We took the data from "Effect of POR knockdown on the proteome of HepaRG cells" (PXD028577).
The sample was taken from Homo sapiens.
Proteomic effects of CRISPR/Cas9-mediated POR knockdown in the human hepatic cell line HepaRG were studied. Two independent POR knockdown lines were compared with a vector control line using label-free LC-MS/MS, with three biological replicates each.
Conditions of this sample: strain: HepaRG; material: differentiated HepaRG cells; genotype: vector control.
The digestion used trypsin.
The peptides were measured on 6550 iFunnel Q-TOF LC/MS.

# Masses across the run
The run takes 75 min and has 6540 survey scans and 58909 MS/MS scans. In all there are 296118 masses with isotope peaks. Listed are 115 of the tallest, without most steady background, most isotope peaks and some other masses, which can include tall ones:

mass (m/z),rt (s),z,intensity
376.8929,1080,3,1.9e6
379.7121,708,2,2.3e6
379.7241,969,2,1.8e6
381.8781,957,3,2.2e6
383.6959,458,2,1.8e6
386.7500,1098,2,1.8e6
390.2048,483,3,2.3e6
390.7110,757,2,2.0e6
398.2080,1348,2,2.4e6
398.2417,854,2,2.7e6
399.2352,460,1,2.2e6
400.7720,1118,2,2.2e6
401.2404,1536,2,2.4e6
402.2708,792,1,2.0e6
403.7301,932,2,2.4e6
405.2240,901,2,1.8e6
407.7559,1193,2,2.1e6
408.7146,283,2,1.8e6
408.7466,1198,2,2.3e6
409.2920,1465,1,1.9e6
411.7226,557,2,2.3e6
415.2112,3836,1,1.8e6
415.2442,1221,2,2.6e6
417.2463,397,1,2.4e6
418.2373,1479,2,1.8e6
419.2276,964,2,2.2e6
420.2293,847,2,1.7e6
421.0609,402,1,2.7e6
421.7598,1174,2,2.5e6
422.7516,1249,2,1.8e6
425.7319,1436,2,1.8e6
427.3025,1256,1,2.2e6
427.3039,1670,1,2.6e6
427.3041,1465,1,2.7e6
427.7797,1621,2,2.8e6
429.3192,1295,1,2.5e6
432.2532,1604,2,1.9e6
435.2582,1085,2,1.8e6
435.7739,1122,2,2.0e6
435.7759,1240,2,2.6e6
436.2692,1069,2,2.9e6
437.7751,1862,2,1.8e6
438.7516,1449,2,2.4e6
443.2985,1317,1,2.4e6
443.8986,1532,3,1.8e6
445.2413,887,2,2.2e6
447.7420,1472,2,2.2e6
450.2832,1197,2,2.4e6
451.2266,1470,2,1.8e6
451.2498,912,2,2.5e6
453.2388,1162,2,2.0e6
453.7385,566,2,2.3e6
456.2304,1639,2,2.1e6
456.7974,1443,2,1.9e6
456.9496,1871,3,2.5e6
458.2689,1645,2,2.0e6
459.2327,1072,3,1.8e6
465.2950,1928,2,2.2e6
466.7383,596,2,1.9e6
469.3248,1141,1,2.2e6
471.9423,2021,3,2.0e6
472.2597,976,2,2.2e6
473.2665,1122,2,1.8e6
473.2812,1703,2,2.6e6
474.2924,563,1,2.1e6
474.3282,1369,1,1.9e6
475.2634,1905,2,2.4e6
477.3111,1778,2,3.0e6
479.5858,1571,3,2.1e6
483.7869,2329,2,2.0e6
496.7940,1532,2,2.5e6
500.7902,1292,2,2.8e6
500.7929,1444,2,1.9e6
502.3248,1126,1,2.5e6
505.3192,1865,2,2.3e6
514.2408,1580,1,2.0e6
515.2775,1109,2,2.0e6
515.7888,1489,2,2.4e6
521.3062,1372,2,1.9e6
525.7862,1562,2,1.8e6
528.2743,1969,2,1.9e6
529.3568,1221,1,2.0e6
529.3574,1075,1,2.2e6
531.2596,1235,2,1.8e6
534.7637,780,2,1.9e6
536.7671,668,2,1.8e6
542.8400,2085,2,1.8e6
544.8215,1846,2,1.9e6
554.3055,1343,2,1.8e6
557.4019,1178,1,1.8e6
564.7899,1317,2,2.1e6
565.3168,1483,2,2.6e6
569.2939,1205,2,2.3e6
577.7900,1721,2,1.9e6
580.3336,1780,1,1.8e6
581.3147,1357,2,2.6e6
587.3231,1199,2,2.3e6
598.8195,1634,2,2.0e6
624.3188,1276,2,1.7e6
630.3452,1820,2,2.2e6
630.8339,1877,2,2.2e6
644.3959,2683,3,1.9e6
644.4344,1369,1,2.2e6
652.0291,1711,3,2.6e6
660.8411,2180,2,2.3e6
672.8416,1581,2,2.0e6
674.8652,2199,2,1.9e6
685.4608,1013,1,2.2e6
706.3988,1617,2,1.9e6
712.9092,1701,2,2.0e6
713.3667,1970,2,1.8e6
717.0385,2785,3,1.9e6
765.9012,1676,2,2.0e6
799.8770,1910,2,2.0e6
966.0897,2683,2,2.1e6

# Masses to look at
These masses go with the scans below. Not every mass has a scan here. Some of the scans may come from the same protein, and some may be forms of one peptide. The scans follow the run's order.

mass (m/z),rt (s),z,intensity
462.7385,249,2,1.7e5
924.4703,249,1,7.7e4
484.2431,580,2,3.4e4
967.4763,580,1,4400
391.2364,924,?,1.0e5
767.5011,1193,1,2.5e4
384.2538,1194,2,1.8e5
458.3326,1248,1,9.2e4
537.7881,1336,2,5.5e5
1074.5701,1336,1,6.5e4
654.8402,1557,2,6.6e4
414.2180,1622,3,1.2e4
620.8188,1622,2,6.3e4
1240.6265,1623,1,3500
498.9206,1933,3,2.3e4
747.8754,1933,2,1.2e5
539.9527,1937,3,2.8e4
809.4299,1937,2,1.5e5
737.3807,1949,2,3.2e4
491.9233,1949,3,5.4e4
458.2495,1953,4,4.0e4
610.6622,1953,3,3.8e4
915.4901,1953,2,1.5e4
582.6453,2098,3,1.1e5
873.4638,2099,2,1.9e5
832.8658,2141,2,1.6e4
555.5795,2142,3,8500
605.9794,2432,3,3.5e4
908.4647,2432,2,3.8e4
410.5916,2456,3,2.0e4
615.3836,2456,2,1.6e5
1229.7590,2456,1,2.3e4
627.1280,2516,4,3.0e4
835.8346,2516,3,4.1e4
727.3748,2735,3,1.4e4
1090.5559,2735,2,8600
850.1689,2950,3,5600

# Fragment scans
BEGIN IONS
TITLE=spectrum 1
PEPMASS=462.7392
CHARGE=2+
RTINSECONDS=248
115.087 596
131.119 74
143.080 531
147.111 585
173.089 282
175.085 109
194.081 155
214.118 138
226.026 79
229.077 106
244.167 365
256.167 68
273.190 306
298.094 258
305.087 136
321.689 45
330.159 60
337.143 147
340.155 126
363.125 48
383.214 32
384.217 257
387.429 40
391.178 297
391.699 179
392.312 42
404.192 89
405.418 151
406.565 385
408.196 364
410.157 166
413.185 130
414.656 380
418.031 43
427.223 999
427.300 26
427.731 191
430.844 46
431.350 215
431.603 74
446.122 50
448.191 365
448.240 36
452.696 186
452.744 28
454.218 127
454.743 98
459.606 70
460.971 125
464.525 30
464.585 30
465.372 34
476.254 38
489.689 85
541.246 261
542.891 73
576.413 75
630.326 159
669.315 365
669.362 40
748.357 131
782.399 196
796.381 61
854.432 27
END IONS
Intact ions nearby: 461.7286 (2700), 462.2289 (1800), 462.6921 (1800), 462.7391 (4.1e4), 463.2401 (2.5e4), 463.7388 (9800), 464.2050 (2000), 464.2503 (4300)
Fragment annotation: y1 +K = 147.111 | y2 +P = 244.167 | y3 +C(+57.02) = 404.192 | y4 +H = 541.246 | y5 +Q = 669.315 | y6 +L = 782.399 | y6++ = 391.699 | y7++ +A = 427.223 | b2 +AA = 143.080 | b3 +L = 256.167 | b4 +Q = 384.217 | a2 = 115.087 | parent-NH3++ = 454.218 | internal HC(+57.02) = 298.094
Putative peptide: AALQHC(+57.02)PK
Est. probability: 0.99

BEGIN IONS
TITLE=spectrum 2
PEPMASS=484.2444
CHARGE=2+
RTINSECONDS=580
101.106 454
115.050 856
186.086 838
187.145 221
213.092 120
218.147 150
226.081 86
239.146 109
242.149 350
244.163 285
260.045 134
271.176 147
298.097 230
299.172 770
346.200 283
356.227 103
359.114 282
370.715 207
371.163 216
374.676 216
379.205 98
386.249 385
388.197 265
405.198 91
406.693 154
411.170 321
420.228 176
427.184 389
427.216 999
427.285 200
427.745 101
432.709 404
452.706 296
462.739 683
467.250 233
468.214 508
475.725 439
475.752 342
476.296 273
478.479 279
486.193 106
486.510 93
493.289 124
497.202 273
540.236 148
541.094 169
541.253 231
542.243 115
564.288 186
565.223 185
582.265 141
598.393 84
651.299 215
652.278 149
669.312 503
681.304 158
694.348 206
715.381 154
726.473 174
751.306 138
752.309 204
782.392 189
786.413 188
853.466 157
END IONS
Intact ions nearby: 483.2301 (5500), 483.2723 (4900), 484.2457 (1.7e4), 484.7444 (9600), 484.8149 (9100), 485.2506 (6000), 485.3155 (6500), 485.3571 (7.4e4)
Relative to scan 1, the neutral mass is about 43.01 Da heavier. Shared peaks include scan 1's y2, y4, y5, y6 and y7++. Moved by the same mass: scan 1's b2 to 186.086, b3 to 299.172.
Fragment annotation: y2 +PK = 244.163 | y4 +HC(+57.02) = 541.253 | y5 +Q = 669.312 | y6 +L = 782.392 | y7++ +A = 427.216 | b1 +(+43.01)-A = 115.050 | b2 +A = 186.086 | b3 +L = 299.172 | b5 +QH = 564.288 | y5-NH3 = 652.278 | a3 = 271.176 | parent-NH3++ = 475.725 | internal LQH = 379.205 | imm. K = 101.106
Putative peptide: (+43.01)-AALQHC(+57.02)PK
Est. probability: 0.90

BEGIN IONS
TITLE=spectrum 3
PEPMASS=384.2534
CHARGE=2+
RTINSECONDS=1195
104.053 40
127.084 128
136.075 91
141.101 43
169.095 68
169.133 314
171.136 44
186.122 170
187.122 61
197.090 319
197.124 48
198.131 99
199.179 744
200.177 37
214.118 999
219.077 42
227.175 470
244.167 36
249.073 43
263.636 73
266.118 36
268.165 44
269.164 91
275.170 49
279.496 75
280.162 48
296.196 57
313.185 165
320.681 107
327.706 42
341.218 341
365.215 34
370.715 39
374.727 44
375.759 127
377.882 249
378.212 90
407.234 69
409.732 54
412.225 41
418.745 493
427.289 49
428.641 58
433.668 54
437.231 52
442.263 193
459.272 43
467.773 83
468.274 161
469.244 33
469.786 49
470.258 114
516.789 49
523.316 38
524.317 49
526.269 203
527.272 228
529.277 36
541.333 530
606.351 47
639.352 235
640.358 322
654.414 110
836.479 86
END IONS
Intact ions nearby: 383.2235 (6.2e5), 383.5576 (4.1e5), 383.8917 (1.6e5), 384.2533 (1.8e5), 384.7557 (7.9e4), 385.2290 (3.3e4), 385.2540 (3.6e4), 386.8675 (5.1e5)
Fragment annotation: y2 +PK = 244.167 | y3 +P = 341.218 | y4 +T = 442.263 | y5 +V = 541.333 | y6 +L = 654.414 | b2 +LL = 227.175 | b4 +VT = 427.289 | y5-H2O = 523.316 | y5-NH3 = 524.317 | a2 = 199.179
Putative peptide: LLVTPPK
Est. probability: 0.99
Likely also present: VNVPVIGGHAGK/3 at m/z 383.22, with b2 = 214.118 | y3 = 275.170 | b3 = 313.185 | y6 = 526.269 | y7 = 639.352

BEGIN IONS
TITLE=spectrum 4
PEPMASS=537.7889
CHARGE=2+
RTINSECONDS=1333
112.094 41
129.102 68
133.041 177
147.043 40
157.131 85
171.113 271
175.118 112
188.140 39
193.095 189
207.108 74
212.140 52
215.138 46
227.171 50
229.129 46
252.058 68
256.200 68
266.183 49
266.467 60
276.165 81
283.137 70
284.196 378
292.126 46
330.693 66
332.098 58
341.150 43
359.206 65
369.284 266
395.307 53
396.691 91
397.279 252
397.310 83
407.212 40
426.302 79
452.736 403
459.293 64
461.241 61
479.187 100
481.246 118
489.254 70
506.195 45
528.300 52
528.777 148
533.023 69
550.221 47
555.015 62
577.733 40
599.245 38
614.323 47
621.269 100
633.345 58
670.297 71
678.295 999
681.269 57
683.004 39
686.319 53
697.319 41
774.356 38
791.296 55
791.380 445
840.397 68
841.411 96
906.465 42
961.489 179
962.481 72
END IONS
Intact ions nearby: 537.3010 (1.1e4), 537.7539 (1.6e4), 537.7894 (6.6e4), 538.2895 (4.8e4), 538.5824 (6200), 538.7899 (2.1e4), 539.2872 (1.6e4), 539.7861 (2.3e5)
Fragment annotation: y1 +R = 175.118 | y2 +T = 276.165 | y4 +NA = 461.241 | y5 +C(+57.02) = 621.269 | y6 +G = 678.295 | y7 +L = 791.380 | y8++ +L = 452.736 | y9 +G = 961.489 | y9++ = 481.246 | b2 +IG = 171.113 | b3 +L = 284.196 | b4 +L = 397.279 | b6 +GC(+57.02) = 614.323 | y7-NH3 = 774.356 | b3-H2O = 266.183 | a3 = 256.200 | a4 = 369.284 | parent-H2O++ = 528.777 | internal GC(+57.02)N = 332.098 | imm. C(cam) = 133.041
Putative peptide: IGLLGC(+57.02)NATR
Est. probability: 0.99

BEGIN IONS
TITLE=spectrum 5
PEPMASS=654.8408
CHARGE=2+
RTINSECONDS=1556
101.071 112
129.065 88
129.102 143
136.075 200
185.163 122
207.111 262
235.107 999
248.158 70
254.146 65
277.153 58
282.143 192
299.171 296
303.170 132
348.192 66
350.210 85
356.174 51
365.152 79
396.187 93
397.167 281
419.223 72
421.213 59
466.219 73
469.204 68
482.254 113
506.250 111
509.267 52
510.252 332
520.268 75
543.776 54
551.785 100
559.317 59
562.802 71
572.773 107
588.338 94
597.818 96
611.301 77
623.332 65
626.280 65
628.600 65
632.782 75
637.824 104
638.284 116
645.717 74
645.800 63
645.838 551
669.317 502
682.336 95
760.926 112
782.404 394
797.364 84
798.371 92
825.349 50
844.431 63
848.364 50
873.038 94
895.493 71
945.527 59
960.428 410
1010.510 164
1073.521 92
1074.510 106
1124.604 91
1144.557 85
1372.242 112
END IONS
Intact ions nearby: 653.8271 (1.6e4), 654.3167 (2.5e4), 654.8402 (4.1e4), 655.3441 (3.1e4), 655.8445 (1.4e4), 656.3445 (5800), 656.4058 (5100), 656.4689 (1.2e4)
Fragment annotation: y4 = 419.223 | y5 +S = 506.250 | y6 +Y = 669.317 | y7 +L = 782.404 | y8 +I = 895.493 | y9 +D = 1010.510 | b3 +QGI = 299.171 | y1-H2O = 129.102 | b3-NH3 = 282.143 | b4-H2O = 396.187 | b4-NH3 = 397.167 | b5-H2O = 509.267 | b5-NH3 = 510.252 | b6-NH3 = 623.332 | b11-H2O = 1144.557 | a1 = 101.071 | parent-H2O++ = 645.838 | internal LY = 277.153 | imm. Y = 136.075
Putative peptide: QGIDILYSGSQK
Est. probability: 0.99

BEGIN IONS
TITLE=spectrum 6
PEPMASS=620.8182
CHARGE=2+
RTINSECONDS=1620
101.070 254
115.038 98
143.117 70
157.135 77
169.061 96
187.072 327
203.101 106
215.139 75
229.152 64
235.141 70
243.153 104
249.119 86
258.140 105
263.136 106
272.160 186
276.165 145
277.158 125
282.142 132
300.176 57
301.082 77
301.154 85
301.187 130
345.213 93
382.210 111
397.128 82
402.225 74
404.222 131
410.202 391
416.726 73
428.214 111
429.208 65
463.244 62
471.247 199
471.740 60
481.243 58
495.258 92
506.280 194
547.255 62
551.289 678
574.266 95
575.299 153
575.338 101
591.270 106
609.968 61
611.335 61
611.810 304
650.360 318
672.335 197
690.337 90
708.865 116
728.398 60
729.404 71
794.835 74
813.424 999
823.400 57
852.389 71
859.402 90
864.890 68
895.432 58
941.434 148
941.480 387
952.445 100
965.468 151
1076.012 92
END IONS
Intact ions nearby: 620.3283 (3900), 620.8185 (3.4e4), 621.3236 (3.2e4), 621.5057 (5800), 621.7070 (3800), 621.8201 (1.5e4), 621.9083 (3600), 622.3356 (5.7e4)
Fragment annotation: y2 +TR = 276.165 | y3 +Q = 404.222 | y4 +F = 551.289 | y5 +V = 650.360 | y6 +Y = 813.424 | y7 +Q = 941.480 | y7++ = 471.247 | b2 +EG = 187.072 | b4 +IQ = 428.214 | b5 +Y = 591.270 | b6 +V = 690.337 | b8 +FQ = 965.468 | b2-H2O = 169.061 | b3-H2O = 282.142 | b4-H2O = 410.202 | b6-H2O = 672.335 | a3 = 272.160 | parent-H2O++ = 611.810 | internal YV-CO = 235.141 | internal YV = 263.136 | imm. Q = 101.070
Putative peptide: EGIQYVFQTR
Est. probability: 0.99

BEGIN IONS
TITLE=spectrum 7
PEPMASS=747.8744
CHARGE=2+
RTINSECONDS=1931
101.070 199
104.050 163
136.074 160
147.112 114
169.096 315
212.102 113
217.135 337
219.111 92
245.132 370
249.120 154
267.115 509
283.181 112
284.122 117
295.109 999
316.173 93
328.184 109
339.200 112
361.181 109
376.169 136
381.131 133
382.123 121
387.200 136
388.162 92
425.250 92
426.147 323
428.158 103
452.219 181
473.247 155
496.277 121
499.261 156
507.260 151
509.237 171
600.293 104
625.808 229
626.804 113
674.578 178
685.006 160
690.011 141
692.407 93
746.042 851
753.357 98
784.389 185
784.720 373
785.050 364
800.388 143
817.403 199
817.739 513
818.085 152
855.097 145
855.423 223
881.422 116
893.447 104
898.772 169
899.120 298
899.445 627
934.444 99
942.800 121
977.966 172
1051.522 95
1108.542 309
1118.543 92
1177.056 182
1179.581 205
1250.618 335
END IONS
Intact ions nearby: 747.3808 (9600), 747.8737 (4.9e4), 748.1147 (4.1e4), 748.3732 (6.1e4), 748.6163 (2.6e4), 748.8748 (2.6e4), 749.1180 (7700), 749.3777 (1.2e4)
Fragment annotation: y1 +K = 147.112 | y4 +SMS = 452.219 | y5 +G = 509.237 | y7 +MI = 753.357 | y8 +Q = 881.422 | y10 +GL = 1051.522 | y11 +G = 1108.542 | y12 +A = 1179.581 | y13 +A = 1250.618 | y13++ = 625.808 | b2 +IM = 245.132 | b3 +A = 316.173 | b4 +A = 387.200 | b9-H2O = 855.423 | a2 = 217.135 | imm. Q = 101.070 | imm. M = 104.050
Putative peptide: IMAAGGLQMIGSMSK
Est. probability: 0.99

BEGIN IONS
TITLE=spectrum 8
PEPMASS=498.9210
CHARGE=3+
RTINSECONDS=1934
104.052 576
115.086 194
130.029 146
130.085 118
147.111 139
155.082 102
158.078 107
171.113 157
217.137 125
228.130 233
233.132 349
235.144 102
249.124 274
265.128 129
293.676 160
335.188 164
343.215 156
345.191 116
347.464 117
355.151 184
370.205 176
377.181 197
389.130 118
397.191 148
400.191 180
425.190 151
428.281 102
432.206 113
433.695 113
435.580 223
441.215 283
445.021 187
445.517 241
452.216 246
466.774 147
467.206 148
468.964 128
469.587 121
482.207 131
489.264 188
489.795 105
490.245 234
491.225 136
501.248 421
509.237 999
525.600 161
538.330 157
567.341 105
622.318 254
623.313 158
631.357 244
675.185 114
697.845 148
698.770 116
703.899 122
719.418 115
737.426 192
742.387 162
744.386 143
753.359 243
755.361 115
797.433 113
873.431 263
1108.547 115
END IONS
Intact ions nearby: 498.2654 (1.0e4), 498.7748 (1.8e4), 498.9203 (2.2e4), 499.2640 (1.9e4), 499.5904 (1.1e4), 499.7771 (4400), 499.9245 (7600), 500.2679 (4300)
Same neutral mass as scan 7, in a different charge state and at about the same time. The peaks in common include scan 7's y1, y4, y5, y7 and y11.
Fragment annotation: y1 +K = 147.111 | y4 +SMS = 452.216 | y5 +G = 509.237 | y6 +I = 622.318 | y7 +M = 753.359 | y7++ = 377.181 | y8++ +Q = 441.215 | y11 +GGL = 1108.547 | b6 = 501.248 | b8 +LQ = 742.387 | b9 +M = 873.431 | y1-NH3 = 130.085 | y5-H2O = 491.225 | y8-H2O++ = 432.206 | a2 = 217.137 | imm. M = 104.052
Putative peptide: IMAAGGLQMIGSMSK
Est. probability: 0.99

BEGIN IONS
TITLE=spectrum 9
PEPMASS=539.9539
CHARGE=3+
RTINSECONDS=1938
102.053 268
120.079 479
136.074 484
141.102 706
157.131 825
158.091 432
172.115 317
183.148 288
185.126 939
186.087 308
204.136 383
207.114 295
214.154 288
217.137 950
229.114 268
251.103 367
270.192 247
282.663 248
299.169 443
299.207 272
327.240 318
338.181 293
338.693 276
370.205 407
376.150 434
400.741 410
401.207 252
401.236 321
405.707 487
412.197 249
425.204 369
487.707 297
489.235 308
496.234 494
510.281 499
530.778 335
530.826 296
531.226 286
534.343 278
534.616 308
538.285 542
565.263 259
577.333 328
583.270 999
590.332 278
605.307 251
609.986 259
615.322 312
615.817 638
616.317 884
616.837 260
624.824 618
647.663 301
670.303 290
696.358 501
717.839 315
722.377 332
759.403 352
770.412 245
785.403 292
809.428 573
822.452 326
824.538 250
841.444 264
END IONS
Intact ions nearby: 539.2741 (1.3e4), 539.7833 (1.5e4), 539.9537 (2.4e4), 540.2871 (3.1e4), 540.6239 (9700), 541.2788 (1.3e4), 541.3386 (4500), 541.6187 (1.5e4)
Fragment annotation: y4 = 496.234 | y5 +S = 583.270 | y6 +I = 696.358 | y7 +L = 809.428 | y12++ = 624.824 | b2 +AL = 185.126 | b3 +N = 299.169 | b4 +A = 370.205 | b8 = 722.377 | y5-H2O = 565.263 | y12-H2O++ = 615.817 | y12-NH3++ = 616.317 | a2 = 157.131 | internal SLIS = 401.236 | imm. F = 120.079
Putative peptide: ALNAPPGTSLISFSDK
Est. probability: 0.99

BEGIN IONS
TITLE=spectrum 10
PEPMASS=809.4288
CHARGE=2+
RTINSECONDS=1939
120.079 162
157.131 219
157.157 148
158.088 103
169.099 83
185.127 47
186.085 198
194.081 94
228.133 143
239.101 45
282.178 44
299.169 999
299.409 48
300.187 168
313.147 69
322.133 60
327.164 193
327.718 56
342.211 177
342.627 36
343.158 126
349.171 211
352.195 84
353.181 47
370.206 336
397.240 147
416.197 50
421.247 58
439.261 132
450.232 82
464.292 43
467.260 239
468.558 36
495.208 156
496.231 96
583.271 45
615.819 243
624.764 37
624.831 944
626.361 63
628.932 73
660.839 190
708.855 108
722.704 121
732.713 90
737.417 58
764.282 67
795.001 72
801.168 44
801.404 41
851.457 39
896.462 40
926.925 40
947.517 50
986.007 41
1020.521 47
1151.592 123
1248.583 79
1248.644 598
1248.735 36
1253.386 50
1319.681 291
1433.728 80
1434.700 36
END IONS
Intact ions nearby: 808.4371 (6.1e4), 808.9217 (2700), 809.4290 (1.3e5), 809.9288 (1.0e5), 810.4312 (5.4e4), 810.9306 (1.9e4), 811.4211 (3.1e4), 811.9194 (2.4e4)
The same neutral mass as scan 9, in a different charge state and at about the same time. The peaks in common include that scan's b2, b3, b4, y4, y5 and y12++.
Fragment annotation: y3 +SDK = 349.171 | y4 +F = 496.231 | y5 +S = 583.271 | y8 +SLI = 896.462 | y11 +PGT = 1151.592 | y12 +P = 1248.644 | y12++ = 624.831 | y13 +A = 1319.681 | y14 +N = 1433.728 | b2 +AL = 185.127 | b3 +N = 299.169 | b4 +A = 370.206 | b5 +P = 467.260 | y12-H2O++ = 615.819 | y14-NH3++ = 708.855 | b4-H2O = 352.195 | b4-NH3 = 353.181 | b5-NH3 = 450.232 | a2 = 157.131 | a4 = 342.211 | internal NA = 186.085 | internal LN = 228.133 | internal PGTS = 343.158 | imm. F = 120.079
Putative peptide: ALNAPPGTSLISFSDK
Est. probability: 0.99

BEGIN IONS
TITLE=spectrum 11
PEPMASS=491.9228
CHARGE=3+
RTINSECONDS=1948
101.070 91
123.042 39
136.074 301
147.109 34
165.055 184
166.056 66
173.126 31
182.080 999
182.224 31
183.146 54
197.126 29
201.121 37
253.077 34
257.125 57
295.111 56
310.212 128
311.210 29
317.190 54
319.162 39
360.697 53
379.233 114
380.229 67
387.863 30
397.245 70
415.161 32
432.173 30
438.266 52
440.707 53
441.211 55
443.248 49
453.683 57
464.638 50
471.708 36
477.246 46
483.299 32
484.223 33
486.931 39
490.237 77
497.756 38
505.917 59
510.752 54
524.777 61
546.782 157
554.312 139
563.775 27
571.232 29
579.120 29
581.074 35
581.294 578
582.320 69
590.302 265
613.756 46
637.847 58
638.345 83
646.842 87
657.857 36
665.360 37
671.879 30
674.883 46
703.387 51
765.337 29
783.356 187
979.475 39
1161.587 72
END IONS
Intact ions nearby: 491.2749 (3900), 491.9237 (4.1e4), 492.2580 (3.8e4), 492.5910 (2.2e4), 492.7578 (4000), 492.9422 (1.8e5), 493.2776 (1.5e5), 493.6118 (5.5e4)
Fragment annotation: y1 +Y = 182.080 | b2 +MY = 295.111 | b3 +H = 432.173 | b6 +HTI = 783.356 | b7++ +P = 440.707 | b8 +V = 979.475 | b8++ = 490.237 | b9++ +I = 546.782 | b10++ +S = 590.302 | b11++ +L = 646.842 | b6-H2O = 765.337 | b10-H2O = 1161.587 | b10-H2O++ = 581.294 | internal IS-CO = 173.126 | internal PV = 197.126 | internal IS = 201.121 | internal IPV = 310.212 | internal PVIS = 397.245 | imm. Y = 136.074 | b7++ iso1 = 441.211
Putative peptide: MYHHTIPVISLY
Est. probability: 0.99

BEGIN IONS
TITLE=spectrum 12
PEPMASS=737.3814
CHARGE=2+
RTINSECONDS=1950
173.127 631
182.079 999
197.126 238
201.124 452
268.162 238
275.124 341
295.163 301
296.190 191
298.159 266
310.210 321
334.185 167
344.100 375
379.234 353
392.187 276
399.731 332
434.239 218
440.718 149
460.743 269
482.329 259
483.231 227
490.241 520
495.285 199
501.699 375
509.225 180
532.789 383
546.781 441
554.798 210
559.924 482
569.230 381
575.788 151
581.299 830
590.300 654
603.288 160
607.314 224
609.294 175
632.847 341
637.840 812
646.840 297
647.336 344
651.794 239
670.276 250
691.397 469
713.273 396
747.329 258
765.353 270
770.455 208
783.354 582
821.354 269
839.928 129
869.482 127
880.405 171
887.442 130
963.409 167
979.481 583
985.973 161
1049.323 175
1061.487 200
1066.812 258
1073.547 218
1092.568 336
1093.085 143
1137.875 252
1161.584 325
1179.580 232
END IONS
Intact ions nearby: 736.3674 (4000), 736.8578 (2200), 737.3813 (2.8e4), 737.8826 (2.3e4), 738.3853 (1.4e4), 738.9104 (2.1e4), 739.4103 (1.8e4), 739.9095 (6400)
The same neutral mass as scan 11, in a different charge state and at about the same time. Recurring here: scan 11's b6, b7++, b8, b8++, b9++, b10++, b11++ and y1.
Fragment annotation: y1 +Y = 182.079 | y2 +L = 295.163 | y4 +IS = 495.285 | y6 +PV = 691.397 | b4 = 569.230 | b5 +T = 670.276 | b6 +I = 783.354 | b6++ = 392.187 | b7 +P = 880.405 | b7++ = 440.718 | b8 +V = 979.481 | b8++ = 490.241 | b9 +I = 1092.568 | b9++ = 546.781 | b10 +S = 1179.580 | b10++ = 590.300 | b11++ +L = 646.840 | b6-H2O = 765.353 | b10-H2O = 1161.584 | b10-H2O++ = 581.299 | b11-H2O++ = 637.840 | internal IS-CO = 173.127 | internal PV = 197.126 | internal IS = 201.124 | internal HH = 275.124 | internal IPV = 310.210 | b11++ iso1 = 647.336
Putative peptide: MYHHTIPVISLY
Est. probability: 0.99

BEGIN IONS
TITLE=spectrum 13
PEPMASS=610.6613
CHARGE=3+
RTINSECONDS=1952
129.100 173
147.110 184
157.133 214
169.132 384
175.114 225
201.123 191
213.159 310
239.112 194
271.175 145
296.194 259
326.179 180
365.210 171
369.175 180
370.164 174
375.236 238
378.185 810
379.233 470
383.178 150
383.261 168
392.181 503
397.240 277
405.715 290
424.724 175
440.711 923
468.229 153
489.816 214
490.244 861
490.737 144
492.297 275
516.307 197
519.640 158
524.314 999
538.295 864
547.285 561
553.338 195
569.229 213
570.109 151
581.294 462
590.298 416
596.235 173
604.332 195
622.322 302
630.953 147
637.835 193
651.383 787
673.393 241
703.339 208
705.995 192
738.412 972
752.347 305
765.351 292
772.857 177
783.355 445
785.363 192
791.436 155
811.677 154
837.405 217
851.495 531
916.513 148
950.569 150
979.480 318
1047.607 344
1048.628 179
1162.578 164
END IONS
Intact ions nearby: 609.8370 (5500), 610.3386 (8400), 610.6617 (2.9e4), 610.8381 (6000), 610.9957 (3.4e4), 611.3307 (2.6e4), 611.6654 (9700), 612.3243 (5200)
Against scan 12, the neutral mass is about 356.21 Da heavier. Recurring here: that scan's b4, b6, b6++, b7++, b8, b8++ and b10++. Moved by the same mass: scan 12's y1 to 538.295 (y4 here), y2 to 651.383 (y5 here), y4 to 851.495 (y7 here), y6 to 1047.607 (y9 here).
Fragment annotation: y3 +SLR = 375.236 | y4 +Y = 538.295 | y5 +L = 651.383 | y6 +S = 738.412 | y7 +I = 851.495 | y8 +V = 950.569 | y9 +P = 1047.607 | y9++ = 524.314 | b4 = 569.229 | b6 +TI = 783.355 | b6++ = 392.181 | b7++ +P = 440.711 | b8 +V = 979.480 | b8++ = 490.244 | b10++ +IS = 590.298 | y2-NH3 = 271.175 | b6-H2O = 765.351 | b6-H2O++ = 383.178 | b10-H2O++ = 581.294 | b11-H2O++ = 637.835 | internal IS = 201.123 | internal VI = 213.159 | internal HT = 239.112 | internal PVISLY = 673.393
Putative peptide: MYHHTIPVISLYSLR
Est. probability: 0.99

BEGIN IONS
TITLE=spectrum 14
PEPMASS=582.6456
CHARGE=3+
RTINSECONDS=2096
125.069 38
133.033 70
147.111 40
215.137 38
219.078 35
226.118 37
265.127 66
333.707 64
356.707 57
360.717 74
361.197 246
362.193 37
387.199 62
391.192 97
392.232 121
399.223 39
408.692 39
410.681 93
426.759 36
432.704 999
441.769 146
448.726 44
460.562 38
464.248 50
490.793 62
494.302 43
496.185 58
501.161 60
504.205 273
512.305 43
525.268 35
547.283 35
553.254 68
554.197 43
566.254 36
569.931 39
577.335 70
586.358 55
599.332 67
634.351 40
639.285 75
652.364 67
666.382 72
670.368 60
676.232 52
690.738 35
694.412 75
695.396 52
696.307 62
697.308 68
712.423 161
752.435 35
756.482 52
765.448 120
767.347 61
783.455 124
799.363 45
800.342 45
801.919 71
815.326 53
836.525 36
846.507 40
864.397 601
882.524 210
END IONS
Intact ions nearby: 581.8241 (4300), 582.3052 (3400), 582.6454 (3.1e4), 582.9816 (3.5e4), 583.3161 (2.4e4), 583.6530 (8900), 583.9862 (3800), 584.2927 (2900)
Fragment annotation: y2 +WR = 361.197 | y4 +YD = 639.285 | y5 +G = 696.307 | y6 +A = 767.347 | y7 +P = 864.397 | y7++ = 432.704 | b5 = 512.305 | b7 +TV = 712.423 | b8 +A = 783.455 | b9 +V = 882.524 | b5-H2O = 494.302 | b7-H2O = 694.412 | b8-H2O = 765.448 | internal PAG = 226.118 | internal PTVT = 399.223 | internal PAGYD = 504.205
Putative peptide: LPTVTTVAVPAGYDWR
Est. probability: 0.99

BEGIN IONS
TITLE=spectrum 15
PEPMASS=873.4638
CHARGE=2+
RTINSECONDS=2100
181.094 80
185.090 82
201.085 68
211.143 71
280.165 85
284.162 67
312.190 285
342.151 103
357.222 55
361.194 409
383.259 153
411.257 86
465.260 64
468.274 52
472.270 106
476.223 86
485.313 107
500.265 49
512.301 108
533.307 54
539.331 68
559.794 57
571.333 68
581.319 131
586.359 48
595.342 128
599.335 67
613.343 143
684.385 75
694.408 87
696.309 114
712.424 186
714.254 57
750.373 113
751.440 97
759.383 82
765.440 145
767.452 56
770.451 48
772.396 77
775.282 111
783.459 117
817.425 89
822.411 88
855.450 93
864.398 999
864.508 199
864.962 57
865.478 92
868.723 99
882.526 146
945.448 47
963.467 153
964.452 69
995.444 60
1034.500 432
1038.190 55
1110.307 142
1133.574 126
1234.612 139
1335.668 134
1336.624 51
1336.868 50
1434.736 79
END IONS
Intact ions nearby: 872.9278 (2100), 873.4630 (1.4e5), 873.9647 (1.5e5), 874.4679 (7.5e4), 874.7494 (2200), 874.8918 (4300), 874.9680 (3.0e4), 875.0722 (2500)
Same neutral mass as scan 14, in a different charge state and at about the same time. Shared peaks include scan 14's b5, b7, b8, b9, y2, y5 and y7.
Fragment annotation: y2 +WR = 361.194 | y3 +D = 476.223 | y5 +GY = 696.309 | y7 +PA = 864.398 | y8 +V = 963.467 | y9 +A = 1034.500 | y10 +V = 1133.574 | y11 +T = 1234.612 | y12 +T = 1335.668 | y13 +V = 1434.736 | b2 +LP = 211.143 | b3 +T = 312.190 | b4 +V = 411.257 | b5 +T = 512.301 | b7 +TV = 712.424 | b8 +A = 783.459 | b9 +V = 882.526 | y8-H2O = 945.448 | y14-H2O++ = 759.383 | b6-H2O = 595.342 | b7-H2O = 694.408 | b8-H2O = 765.440 | b9-H2O = 864.508 | parent-NH3++ = 864.962 | internal PTVTTV = 599.335
Putative peptide: LPTVTTVAVPAGYDWR
Est. probability: 0.99

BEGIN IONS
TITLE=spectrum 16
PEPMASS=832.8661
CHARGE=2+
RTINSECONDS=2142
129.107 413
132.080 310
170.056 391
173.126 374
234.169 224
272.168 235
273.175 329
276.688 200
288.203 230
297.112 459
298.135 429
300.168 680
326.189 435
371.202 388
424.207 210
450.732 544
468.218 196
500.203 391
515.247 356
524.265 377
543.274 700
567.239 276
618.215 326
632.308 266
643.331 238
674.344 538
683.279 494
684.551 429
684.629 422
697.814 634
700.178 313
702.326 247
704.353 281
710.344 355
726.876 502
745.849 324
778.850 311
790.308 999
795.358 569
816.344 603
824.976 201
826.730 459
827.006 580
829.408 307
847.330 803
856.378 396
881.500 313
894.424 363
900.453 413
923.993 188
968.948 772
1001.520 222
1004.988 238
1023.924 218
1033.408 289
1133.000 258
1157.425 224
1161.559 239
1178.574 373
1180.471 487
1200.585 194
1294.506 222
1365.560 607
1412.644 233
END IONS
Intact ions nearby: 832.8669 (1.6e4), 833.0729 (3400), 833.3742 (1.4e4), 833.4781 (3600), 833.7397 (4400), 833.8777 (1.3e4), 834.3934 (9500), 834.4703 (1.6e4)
Fragment annotation: y2 +PR = 272.168 | y4 +DQ = 515.247 | y6 +C(+57.02)D = 790.308 | y7 +G = 847.330 | y8 +W = 1033.408 | y9 +F = 1180.471 | y10 +N = 1294.506 | y11 +A = 1365.560 | y11++ = 683.279 | b2 +WL = 300.168 | b3 +A = 371.202 | b5 +NF = 632.308 | b4-NH3 = 468.218
Putative peptide: WLANFWGC(+57.02)DDQPR
Est. probability: 0.99

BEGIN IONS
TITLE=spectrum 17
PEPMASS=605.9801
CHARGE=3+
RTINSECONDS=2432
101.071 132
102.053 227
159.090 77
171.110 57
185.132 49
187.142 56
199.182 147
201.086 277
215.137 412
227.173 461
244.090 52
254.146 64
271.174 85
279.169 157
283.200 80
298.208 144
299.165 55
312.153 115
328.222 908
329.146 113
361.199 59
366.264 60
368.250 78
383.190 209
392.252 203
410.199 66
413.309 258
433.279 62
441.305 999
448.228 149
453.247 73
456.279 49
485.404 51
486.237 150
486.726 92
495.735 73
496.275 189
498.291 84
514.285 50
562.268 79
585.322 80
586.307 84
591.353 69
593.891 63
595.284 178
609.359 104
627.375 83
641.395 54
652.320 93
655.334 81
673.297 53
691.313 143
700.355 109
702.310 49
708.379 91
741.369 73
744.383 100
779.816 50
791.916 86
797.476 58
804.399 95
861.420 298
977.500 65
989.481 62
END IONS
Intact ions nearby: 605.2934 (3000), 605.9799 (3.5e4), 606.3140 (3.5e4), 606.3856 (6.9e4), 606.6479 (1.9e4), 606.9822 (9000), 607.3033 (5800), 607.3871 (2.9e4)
Fragment annotation: y2 +WR = 361.199 | y3 +S = 448.228 | y4 +N = 562.268 | y5 +E = 691.313 | y6 +L = 804.399 | y7 +G = 861.420 | y8 +Q = 989.481 | y10++ +AE = 595.284 | y12++ +LI = 708.379 | b5 = 514.285 | b6 +I = 627.375 | y5-H2O = 673.297 | y8-H2O++ = 486.237 | y8-NH3++ = 486.726 | y14-NH3++ = 791.916 | b3-H2O = 312.153 | b4-H2O = 383.190 | b5-H2O = 496.275 | b6-H2O = 609.359 | a1 = 102.053 | internal AEQ = 329.146 | imm. Q = 101.071 | imm. W = 159.090
Putative peptide: ESLALIAEQGLENSWR
Est. probability: 0.99

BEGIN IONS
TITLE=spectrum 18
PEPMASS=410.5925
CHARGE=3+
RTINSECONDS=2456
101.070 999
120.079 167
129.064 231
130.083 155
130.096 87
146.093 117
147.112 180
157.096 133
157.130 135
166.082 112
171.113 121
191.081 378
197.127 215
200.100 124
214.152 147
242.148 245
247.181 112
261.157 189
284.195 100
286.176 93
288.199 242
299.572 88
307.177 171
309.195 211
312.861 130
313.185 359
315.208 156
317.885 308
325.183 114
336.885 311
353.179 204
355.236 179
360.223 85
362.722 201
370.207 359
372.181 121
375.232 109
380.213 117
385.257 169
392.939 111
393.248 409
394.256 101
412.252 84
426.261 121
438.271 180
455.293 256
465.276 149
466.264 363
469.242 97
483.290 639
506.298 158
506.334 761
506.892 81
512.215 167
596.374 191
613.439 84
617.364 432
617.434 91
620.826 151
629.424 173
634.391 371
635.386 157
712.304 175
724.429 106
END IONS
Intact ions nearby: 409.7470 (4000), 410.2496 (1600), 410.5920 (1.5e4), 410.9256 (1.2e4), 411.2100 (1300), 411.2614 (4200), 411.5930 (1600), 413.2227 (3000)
Fragment annotation: y1 +K = 147.112 | y3 +FV = 393.248 | y3++ = 197.127 | y4 +L = 506.334 | y5 +Q = 634.391 | b2 +LQ = 242.148 | b3 +A = 313.185 | b5 +LG = 483.290 | b6 +L = 596.374 | b7 +Q = 724.429 | y5-NH3 = 617.364 | b5-H2O = 465.276 | b5-NH3 = 466.264 | a2 = 214.152 | a5 = 455.293 | internal LGL = 284.195 | internal QALG = 370.207 | internal LGLQ = 412.252 | imm. Q = 101.070 | imm. F = 120.079
Putative peptide: LQALGLQLFVK
Est. probability: 0.99

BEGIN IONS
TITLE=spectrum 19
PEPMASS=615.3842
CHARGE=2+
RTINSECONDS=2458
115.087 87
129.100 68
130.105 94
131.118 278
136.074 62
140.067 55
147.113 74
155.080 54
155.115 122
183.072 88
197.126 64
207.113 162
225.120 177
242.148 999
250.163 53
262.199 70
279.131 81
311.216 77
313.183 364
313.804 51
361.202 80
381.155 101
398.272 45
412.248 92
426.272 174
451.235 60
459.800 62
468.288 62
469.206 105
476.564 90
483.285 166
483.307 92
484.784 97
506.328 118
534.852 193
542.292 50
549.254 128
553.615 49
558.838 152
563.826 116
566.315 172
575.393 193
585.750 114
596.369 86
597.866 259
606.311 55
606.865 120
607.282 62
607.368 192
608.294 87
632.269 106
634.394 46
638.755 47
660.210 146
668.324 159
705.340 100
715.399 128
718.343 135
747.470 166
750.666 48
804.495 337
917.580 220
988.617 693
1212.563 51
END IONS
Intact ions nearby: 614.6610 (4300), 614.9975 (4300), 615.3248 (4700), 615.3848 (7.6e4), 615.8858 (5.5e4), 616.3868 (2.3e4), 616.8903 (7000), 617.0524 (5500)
The same neutral mass as scan 18, at another charge and at about the same time. The peaks in common include scan 18's b2, b3, b5, b6, y1, y4 and y5.
Fragment annotation: y1 +K = 147.113 | y4 +LFV = 506.328 | y5 +Q = 634.394 | y6 +L = 747.470 | y7 +G = 804.495 | y8 +L = 917.580 | y9 +A = 988.617 | y10++ +Q = 558.838 | b2 +LQ = 242.148 | b3 +A = 313.183 | b4 +L = 426.272 | b5 +G = 483.285 | b6 +L = 596.369 | y1-H2O = 129.100 | b2-NH3 = 225.120 | a4 = 398.272 | parent-NH3++ = 606.865
Putative peptide: LQALGLQLFVK
Est. probability: 0.99

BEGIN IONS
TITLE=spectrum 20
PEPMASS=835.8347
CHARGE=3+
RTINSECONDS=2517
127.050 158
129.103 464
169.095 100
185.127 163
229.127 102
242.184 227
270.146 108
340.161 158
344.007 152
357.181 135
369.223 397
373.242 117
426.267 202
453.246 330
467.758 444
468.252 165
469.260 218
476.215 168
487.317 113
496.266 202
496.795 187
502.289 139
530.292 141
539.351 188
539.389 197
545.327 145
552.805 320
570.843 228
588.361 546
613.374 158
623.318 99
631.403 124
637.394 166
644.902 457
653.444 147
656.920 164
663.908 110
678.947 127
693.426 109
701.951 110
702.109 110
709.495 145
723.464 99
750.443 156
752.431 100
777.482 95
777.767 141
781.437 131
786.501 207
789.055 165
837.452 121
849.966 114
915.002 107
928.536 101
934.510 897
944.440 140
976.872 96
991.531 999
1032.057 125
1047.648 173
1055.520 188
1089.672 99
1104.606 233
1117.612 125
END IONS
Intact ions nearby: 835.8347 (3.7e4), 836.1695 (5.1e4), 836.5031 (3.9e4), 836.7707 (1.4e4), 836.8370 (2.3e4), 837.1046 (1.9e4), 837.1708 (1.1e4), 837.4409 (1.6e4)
Fragment annotation: y3 +PPR = 369.223 | y8 = 837.452 | y9 +P = 934.510 | y9++ = 467.758 | y10 +G = 991.531 | y10++ = 496.266 | y11 +L = 1104.606 | y11++ = 552.805 | b2 +AL = 185.127 | b7 = 723.464 | b10 +IPN = 1047.648 | b11++ +Q = 588.361 | b12++ +L = 644.902 | b15++ +LLG = 786.501 | b15-H2O++ = 777.482 | internal LK = 242.184 | internal PNQ = 340.161 | internal KPLS = 426.267 | internal IPNQ = 453.246
Putative peptide: ALLKPLSIPNQLLLGPGPSNLPPR
Est. probability: 0.90

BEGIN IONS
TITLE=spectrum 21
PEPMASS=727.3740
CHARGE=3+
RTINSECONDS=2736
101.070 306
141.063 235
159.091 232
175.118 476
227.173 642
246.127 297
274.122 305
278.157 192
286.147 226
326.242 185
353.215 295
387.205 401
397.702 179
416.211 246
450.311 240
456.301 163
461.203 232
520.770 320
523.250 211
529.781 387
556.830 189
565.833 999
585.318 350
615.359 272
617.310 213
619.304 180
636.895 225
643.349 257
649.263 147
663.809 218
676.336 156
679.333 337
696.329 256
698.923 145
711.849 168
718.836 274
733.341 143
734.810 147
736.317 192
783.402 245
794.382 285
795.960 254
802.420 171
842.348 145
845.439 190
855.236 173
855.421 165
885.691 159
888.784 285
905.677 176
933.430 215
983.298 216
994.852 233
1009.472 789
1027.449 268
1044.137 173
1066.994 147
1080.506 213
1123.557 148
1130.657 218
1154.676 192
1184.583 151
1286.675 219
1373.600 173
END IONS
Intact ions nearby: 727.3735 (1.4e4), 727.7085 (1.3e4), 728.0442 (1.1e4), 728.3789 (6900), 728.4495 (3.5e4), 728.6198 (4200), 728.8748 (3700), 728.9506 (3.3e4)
Fragment annotation: y1 +R = 175.118 | y6 = 794.382 | y6++ = 397.702 | y9 +GGT = 1009.472 | b2 +C(+57.02)L = 274.122 | b3 +L = 387.205 | b7-H2O = 783.402 | a2 = 246.127 | internal LLV = 326.242
Putative peptide: C(+57.02)LLLVDSVASLGGTPLYMDR
Est. probability: 0.90

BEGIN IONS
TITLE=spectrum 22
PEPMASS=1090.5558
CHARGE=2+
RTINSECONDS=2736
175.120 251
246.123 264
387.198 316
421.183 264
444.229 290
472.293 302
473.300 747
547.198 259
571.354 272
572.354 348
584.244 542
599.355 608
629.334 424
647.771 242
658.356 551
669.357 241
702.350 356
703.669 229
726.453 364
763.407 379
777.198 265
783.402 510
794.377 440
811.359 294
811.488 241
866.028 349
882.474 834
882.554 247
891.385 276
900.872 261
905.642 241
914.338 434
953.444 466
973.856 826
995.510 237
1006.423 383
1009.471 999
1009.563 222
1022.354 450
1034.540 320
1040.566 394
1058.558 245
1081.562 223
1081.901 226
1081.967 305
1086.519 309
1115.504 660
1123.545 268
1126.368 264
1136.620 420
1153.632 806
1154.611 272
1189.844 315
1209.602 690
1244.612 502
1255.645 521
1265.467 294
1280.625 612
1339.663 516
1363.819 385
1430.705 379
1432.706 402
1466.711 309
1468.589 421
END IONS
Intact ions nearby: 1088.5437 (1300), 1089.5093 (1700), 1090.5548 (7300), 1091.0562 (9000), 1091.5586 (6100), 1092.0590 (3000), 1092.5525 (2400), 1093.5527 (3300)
Same neutral mass as scan 21, in a different charge state and at about the same time. Shared peaks include scan 21's b3, y1, y6 and y9.
Fragment annotation: y1 +R = 175.120 | y3 +MD = 421.183 | y4 +Y = 584.244 | y6 +PL = 794.377 | y9 +GGT = 1009.471 | y11 +SL = 1209.602 | y12 +A = 1280.625 | y14 +SV = 1466.711 | b3 +C(+57.02)LL = 387.198 | b5 +LV = 599.355 | b10 = 1058.558 | b7-H2O = 783.402 | b8-H2O = 882.474 | b11-H2O = 1153.632 | a2 = 246.123 | parent-H2O++ = 1081.562
Putative peptide: C(+57.02)LLLVDSVASLGGTPLYMDR
Est. probability: 0.99

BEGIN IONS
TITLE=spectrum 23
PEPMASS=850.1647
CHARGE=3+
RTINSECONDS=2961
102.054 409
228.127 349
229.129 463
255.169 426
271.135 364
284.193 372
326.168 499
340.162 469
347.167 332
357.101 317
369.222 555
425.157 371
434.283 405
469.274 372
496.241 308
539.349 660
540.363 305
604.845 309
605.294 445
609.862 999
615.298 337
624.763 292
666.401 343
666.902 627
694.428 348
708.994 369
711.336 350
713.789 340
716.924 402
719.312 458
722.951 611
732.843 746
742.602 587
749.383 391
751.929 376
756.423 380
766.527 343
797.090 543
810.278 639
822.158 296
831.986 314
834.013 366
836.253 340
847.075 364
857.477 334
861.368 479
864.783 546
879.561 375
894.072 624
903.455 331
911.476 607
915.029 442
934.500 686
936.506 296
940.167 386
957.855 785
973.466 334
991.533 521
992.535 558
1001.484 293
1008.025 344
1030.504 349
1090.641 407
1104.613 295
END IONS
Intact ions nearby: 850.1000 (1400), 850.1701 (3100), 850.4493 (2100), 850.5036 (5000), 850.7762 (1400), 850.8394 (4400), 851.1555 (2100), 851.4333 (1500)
Fragment annotation: y3 +PPR = 369.222 | y9 = 934.500 | y10 +G = 991.533 | y11 +L = 1104.613 | b8 = 879.561 | b10 +PN = 1090.641 | b11++ +Q = 609.862 | b12++ +L = 666.401 | b13++ +L = 722.951 | y10 iso1 = 992.535
Putative peptide: (+43.01)-ALLKPLSIPNQLLLGPGPSNLPPR
Est. probability: 0.30
Runners-up: none of these (prob. 0.70)

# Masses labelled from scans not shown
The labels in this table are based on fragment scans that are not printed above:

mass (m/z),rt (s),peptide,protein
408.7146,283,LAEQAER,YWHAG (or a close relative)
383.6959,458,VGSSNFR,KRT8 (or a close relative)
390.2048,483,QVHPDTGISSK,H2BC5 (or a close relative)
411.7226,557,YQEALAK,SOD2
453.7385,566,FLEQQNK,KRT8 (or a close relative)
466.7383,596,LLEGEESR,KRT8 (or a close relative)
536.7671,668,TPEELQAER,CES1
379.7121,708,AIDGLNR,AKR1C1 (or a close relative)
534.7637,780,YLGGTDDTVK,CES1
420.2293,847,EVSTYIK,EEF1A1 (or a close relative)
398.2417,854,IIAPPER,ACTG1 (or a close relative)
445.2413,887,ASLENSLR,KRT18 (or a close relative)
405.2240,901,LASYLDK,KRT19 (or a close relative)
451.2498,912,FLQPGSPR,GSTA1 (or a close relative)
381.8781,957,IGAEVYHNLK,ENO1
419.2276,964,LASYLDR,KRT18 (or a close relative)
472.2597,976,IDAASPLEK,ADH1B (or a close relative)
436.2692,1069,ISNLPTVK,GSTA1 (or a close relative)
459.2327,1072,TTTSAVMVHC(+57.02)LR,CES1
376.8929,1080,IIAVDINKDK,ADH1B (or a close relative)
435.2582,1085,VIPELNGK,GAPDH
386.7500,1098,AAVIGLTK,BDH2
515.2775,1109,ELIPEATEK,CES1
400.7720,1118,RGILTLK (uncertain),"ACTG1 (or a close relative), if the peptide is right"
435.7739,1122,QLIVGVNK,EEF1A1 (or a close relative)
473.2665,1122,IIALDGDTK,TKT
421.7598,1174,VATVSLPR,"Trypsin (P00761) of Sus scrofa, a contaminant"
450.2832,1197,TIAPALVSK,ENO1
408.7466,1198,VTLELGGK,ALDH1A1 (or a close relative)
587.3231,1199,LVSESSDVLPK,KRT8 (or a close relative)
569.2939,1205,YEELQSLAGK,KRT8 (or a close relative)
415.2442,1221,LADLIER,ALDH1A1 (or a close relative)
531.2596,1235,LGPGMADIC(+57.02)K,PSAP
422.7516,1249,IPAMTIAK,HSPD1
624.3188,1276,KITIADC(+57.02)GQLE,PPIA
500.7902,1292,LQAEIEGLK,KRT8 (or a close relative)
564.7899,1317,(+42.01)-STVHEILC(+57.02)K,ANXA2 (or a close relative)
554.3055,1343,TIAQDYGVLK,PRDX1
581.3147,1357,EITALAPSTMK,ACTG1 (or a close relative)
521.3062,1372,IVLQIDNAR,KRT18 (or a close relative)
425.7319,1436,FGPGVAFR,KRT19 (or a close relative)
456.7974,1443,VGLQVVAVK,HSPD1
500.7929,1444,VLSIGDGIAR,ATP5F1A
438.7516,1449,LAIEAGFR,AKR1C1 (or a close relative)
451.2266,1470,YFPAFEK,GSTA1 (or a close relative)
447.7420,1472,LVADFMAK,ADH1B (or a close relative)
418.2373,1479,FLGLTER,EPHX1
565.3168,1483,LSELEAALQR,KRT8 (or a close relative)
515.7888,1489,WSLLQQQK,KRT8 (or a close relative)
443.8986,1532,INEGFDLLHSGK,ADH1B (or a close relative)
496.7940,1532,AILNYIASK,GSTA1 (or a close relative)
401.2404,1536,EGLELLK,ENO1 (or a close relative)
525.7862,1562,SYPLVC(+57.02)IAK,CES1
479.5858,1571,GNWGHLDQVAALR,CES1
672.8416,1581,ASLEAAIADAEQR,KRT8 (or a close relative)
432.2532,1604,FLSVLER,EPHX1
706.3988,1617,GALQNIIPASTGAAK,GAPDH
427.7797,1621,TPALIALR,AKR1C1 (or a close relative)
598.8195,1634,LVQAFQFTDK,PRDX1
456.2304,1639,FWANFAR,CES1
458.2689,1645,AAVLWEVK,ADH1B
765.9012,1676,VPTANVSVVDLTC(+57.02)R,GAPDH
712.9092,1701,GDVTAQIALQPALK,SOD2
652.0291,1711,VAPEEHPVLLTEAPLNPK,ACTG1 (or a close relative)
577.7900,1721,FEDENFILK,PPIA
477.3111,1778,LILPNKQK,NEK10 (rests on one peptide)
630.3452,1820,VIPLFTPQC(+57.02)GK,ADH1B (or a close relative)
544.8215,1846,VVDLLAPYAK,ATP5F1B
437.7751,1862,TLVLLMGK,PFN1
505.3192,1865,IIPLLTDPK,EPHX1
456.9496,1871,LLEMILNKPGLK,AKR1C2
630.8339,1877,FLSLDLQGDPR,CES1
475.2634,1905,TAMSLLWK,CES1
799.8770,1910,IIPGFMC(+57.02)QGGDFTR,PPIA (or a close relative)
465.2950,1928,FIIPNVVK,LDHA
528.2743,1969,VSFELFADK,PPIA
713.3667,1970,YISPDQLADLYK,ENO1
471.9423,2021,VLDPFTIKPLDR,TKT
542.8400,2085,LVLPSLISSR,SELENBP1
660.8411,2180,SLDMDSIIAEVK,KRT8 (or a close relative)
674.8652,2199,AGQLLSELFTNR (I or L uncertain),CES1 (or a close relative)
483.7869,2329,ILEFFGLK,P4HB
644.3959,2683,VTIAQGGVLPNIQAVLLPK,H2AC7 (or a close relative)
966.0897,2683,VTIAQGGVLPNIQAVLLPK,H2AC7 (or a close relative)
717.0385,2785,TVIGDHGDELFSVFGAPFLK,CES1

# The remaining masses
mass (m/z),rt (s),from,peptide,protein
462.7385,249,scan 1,AALQHC(+57.02)PK,AGXT
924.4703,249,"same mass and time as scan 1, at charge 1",AALQHC(+57.02)PK,AGXT
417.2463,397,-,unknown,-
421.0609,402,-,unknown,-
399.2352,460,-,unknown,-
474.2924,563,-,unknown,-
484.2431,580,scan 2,(+43.01)-AALQHC(+57.02)PK,AGXT
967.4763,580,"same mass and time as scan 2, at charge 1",(+43.01)-AALQHC(+57.02)PK,AGXT
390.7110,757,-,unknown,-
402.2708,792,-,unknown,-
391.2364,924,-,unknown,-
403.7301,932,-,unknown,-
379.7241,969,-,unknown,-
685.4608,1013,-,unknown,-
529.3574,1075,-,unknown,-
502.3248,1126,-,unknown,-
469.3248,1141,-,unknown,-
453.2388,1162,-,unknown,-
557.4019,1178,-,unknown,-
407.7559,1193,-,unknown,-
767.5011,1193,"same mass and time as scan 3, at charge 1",LLVTPPK,AGXT
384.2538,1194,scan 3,LLVTPPK,AGXT
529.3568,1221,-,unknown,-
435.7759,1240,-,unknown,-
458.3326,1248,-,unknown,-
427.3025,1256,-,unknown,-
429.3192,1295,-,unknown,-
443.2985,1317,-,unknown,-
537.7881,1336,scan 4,IGLLGC(+57.02)NATR,AGXT
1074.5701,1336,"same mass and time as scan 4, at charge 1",IGLLGC(+57.02)NATR,AGXT
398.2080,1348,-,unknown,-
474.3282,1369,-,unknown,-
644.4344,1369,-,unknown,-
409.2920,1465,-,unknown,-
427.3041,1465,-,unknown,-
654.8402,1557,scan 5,QGIDILYSGSQK,AGXT
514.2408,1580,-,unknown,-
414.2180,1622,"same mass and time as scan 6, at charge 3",EGIQYVFQTR,AGXT
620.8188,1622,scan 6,EGIQYVFQTR,AGXT
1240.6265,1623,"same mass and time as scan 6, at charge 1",EGIQYVFQTR,AGXT
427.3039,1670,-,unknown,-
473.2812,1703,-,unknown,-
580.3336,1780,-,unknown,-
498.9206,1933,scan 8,IMAAGGLQMIGSMSK,AGXT
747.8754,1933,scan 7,IMAAGGLQMIGSMSK,AGXT
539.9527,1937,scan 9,ALNAPPGTSLISFSDK,AGXT
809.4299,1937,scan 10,ALNAPPGTSLISFSDK,AGXT
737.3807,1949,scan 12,MYHHTIPVISLY,AGXT
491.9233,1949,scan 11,MYHHTIPVISLY,AGXT
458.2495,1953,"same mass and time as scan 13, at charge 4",MYHHTIPVISLYSLR,AGXT
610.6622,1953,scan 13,MYHHTIPVISLYSLR,AGXT
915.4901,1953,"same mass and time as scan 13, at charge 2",MYHHTIPVISLYSLR,AGXT
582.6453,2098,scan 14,LPTVTTVAVPAGYDWR,AGXT
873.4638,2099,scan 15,LPTVTTVAVPAGYDWR,AGXT
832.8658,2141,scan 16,WLANFWGC(+57.02)DDQPR,AGXT
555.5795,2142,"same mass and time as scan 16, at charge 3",WLANFWGC(+57.02)DDQPR,AGXT
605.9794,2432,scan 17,ESLALIAEQGLENSWR,AGXT
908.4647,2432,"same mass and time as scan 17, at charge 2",ESLALIAEQGLENSWR,AGXT
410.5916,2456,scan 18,LQALGLQLFVK,AGXT
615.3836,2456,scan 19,LQALGLQLFVK,AGXT
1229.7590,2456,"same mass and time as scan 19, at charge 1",LQALGLQLFVK,AGXT
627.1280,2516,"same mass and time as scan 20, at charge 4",ALLKPLSIPNQLLLGPGPSNLPPR,AGXT
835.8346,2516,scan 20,ALLKPLSIPNQLLLGPGPSNLPPR,AGXT
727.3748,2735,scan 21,C(+57.02)LLLVDSVASLGGTPLYMDR,AGXT
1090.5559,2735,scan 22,C(+57.02)LLLVDSVASLGGTPLYMDR,AGXT
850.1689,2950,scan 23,(+43.01)-ALLKPLSIPNQLLLGPGPSNLPPR (only a guess),"AGXT, if the peptide is right"
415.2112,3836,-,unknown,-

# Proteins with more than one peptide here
- Scans 1, 2, 3, 4, 5, 6, 7, 8, 9, 10, 11, 12, 13, 14, 15, 16, 17, 18, 19, 20, 21 and 22: 15 peptides of Alanine--glyoxylate aminotransferase (AGXT, P21549). These scans cover residues 6-51, 62-71, 178-225, 246-289, 302-312, 318-333, 361-370 and 382-389 of its 392 residues. Scan 23 may belong here too.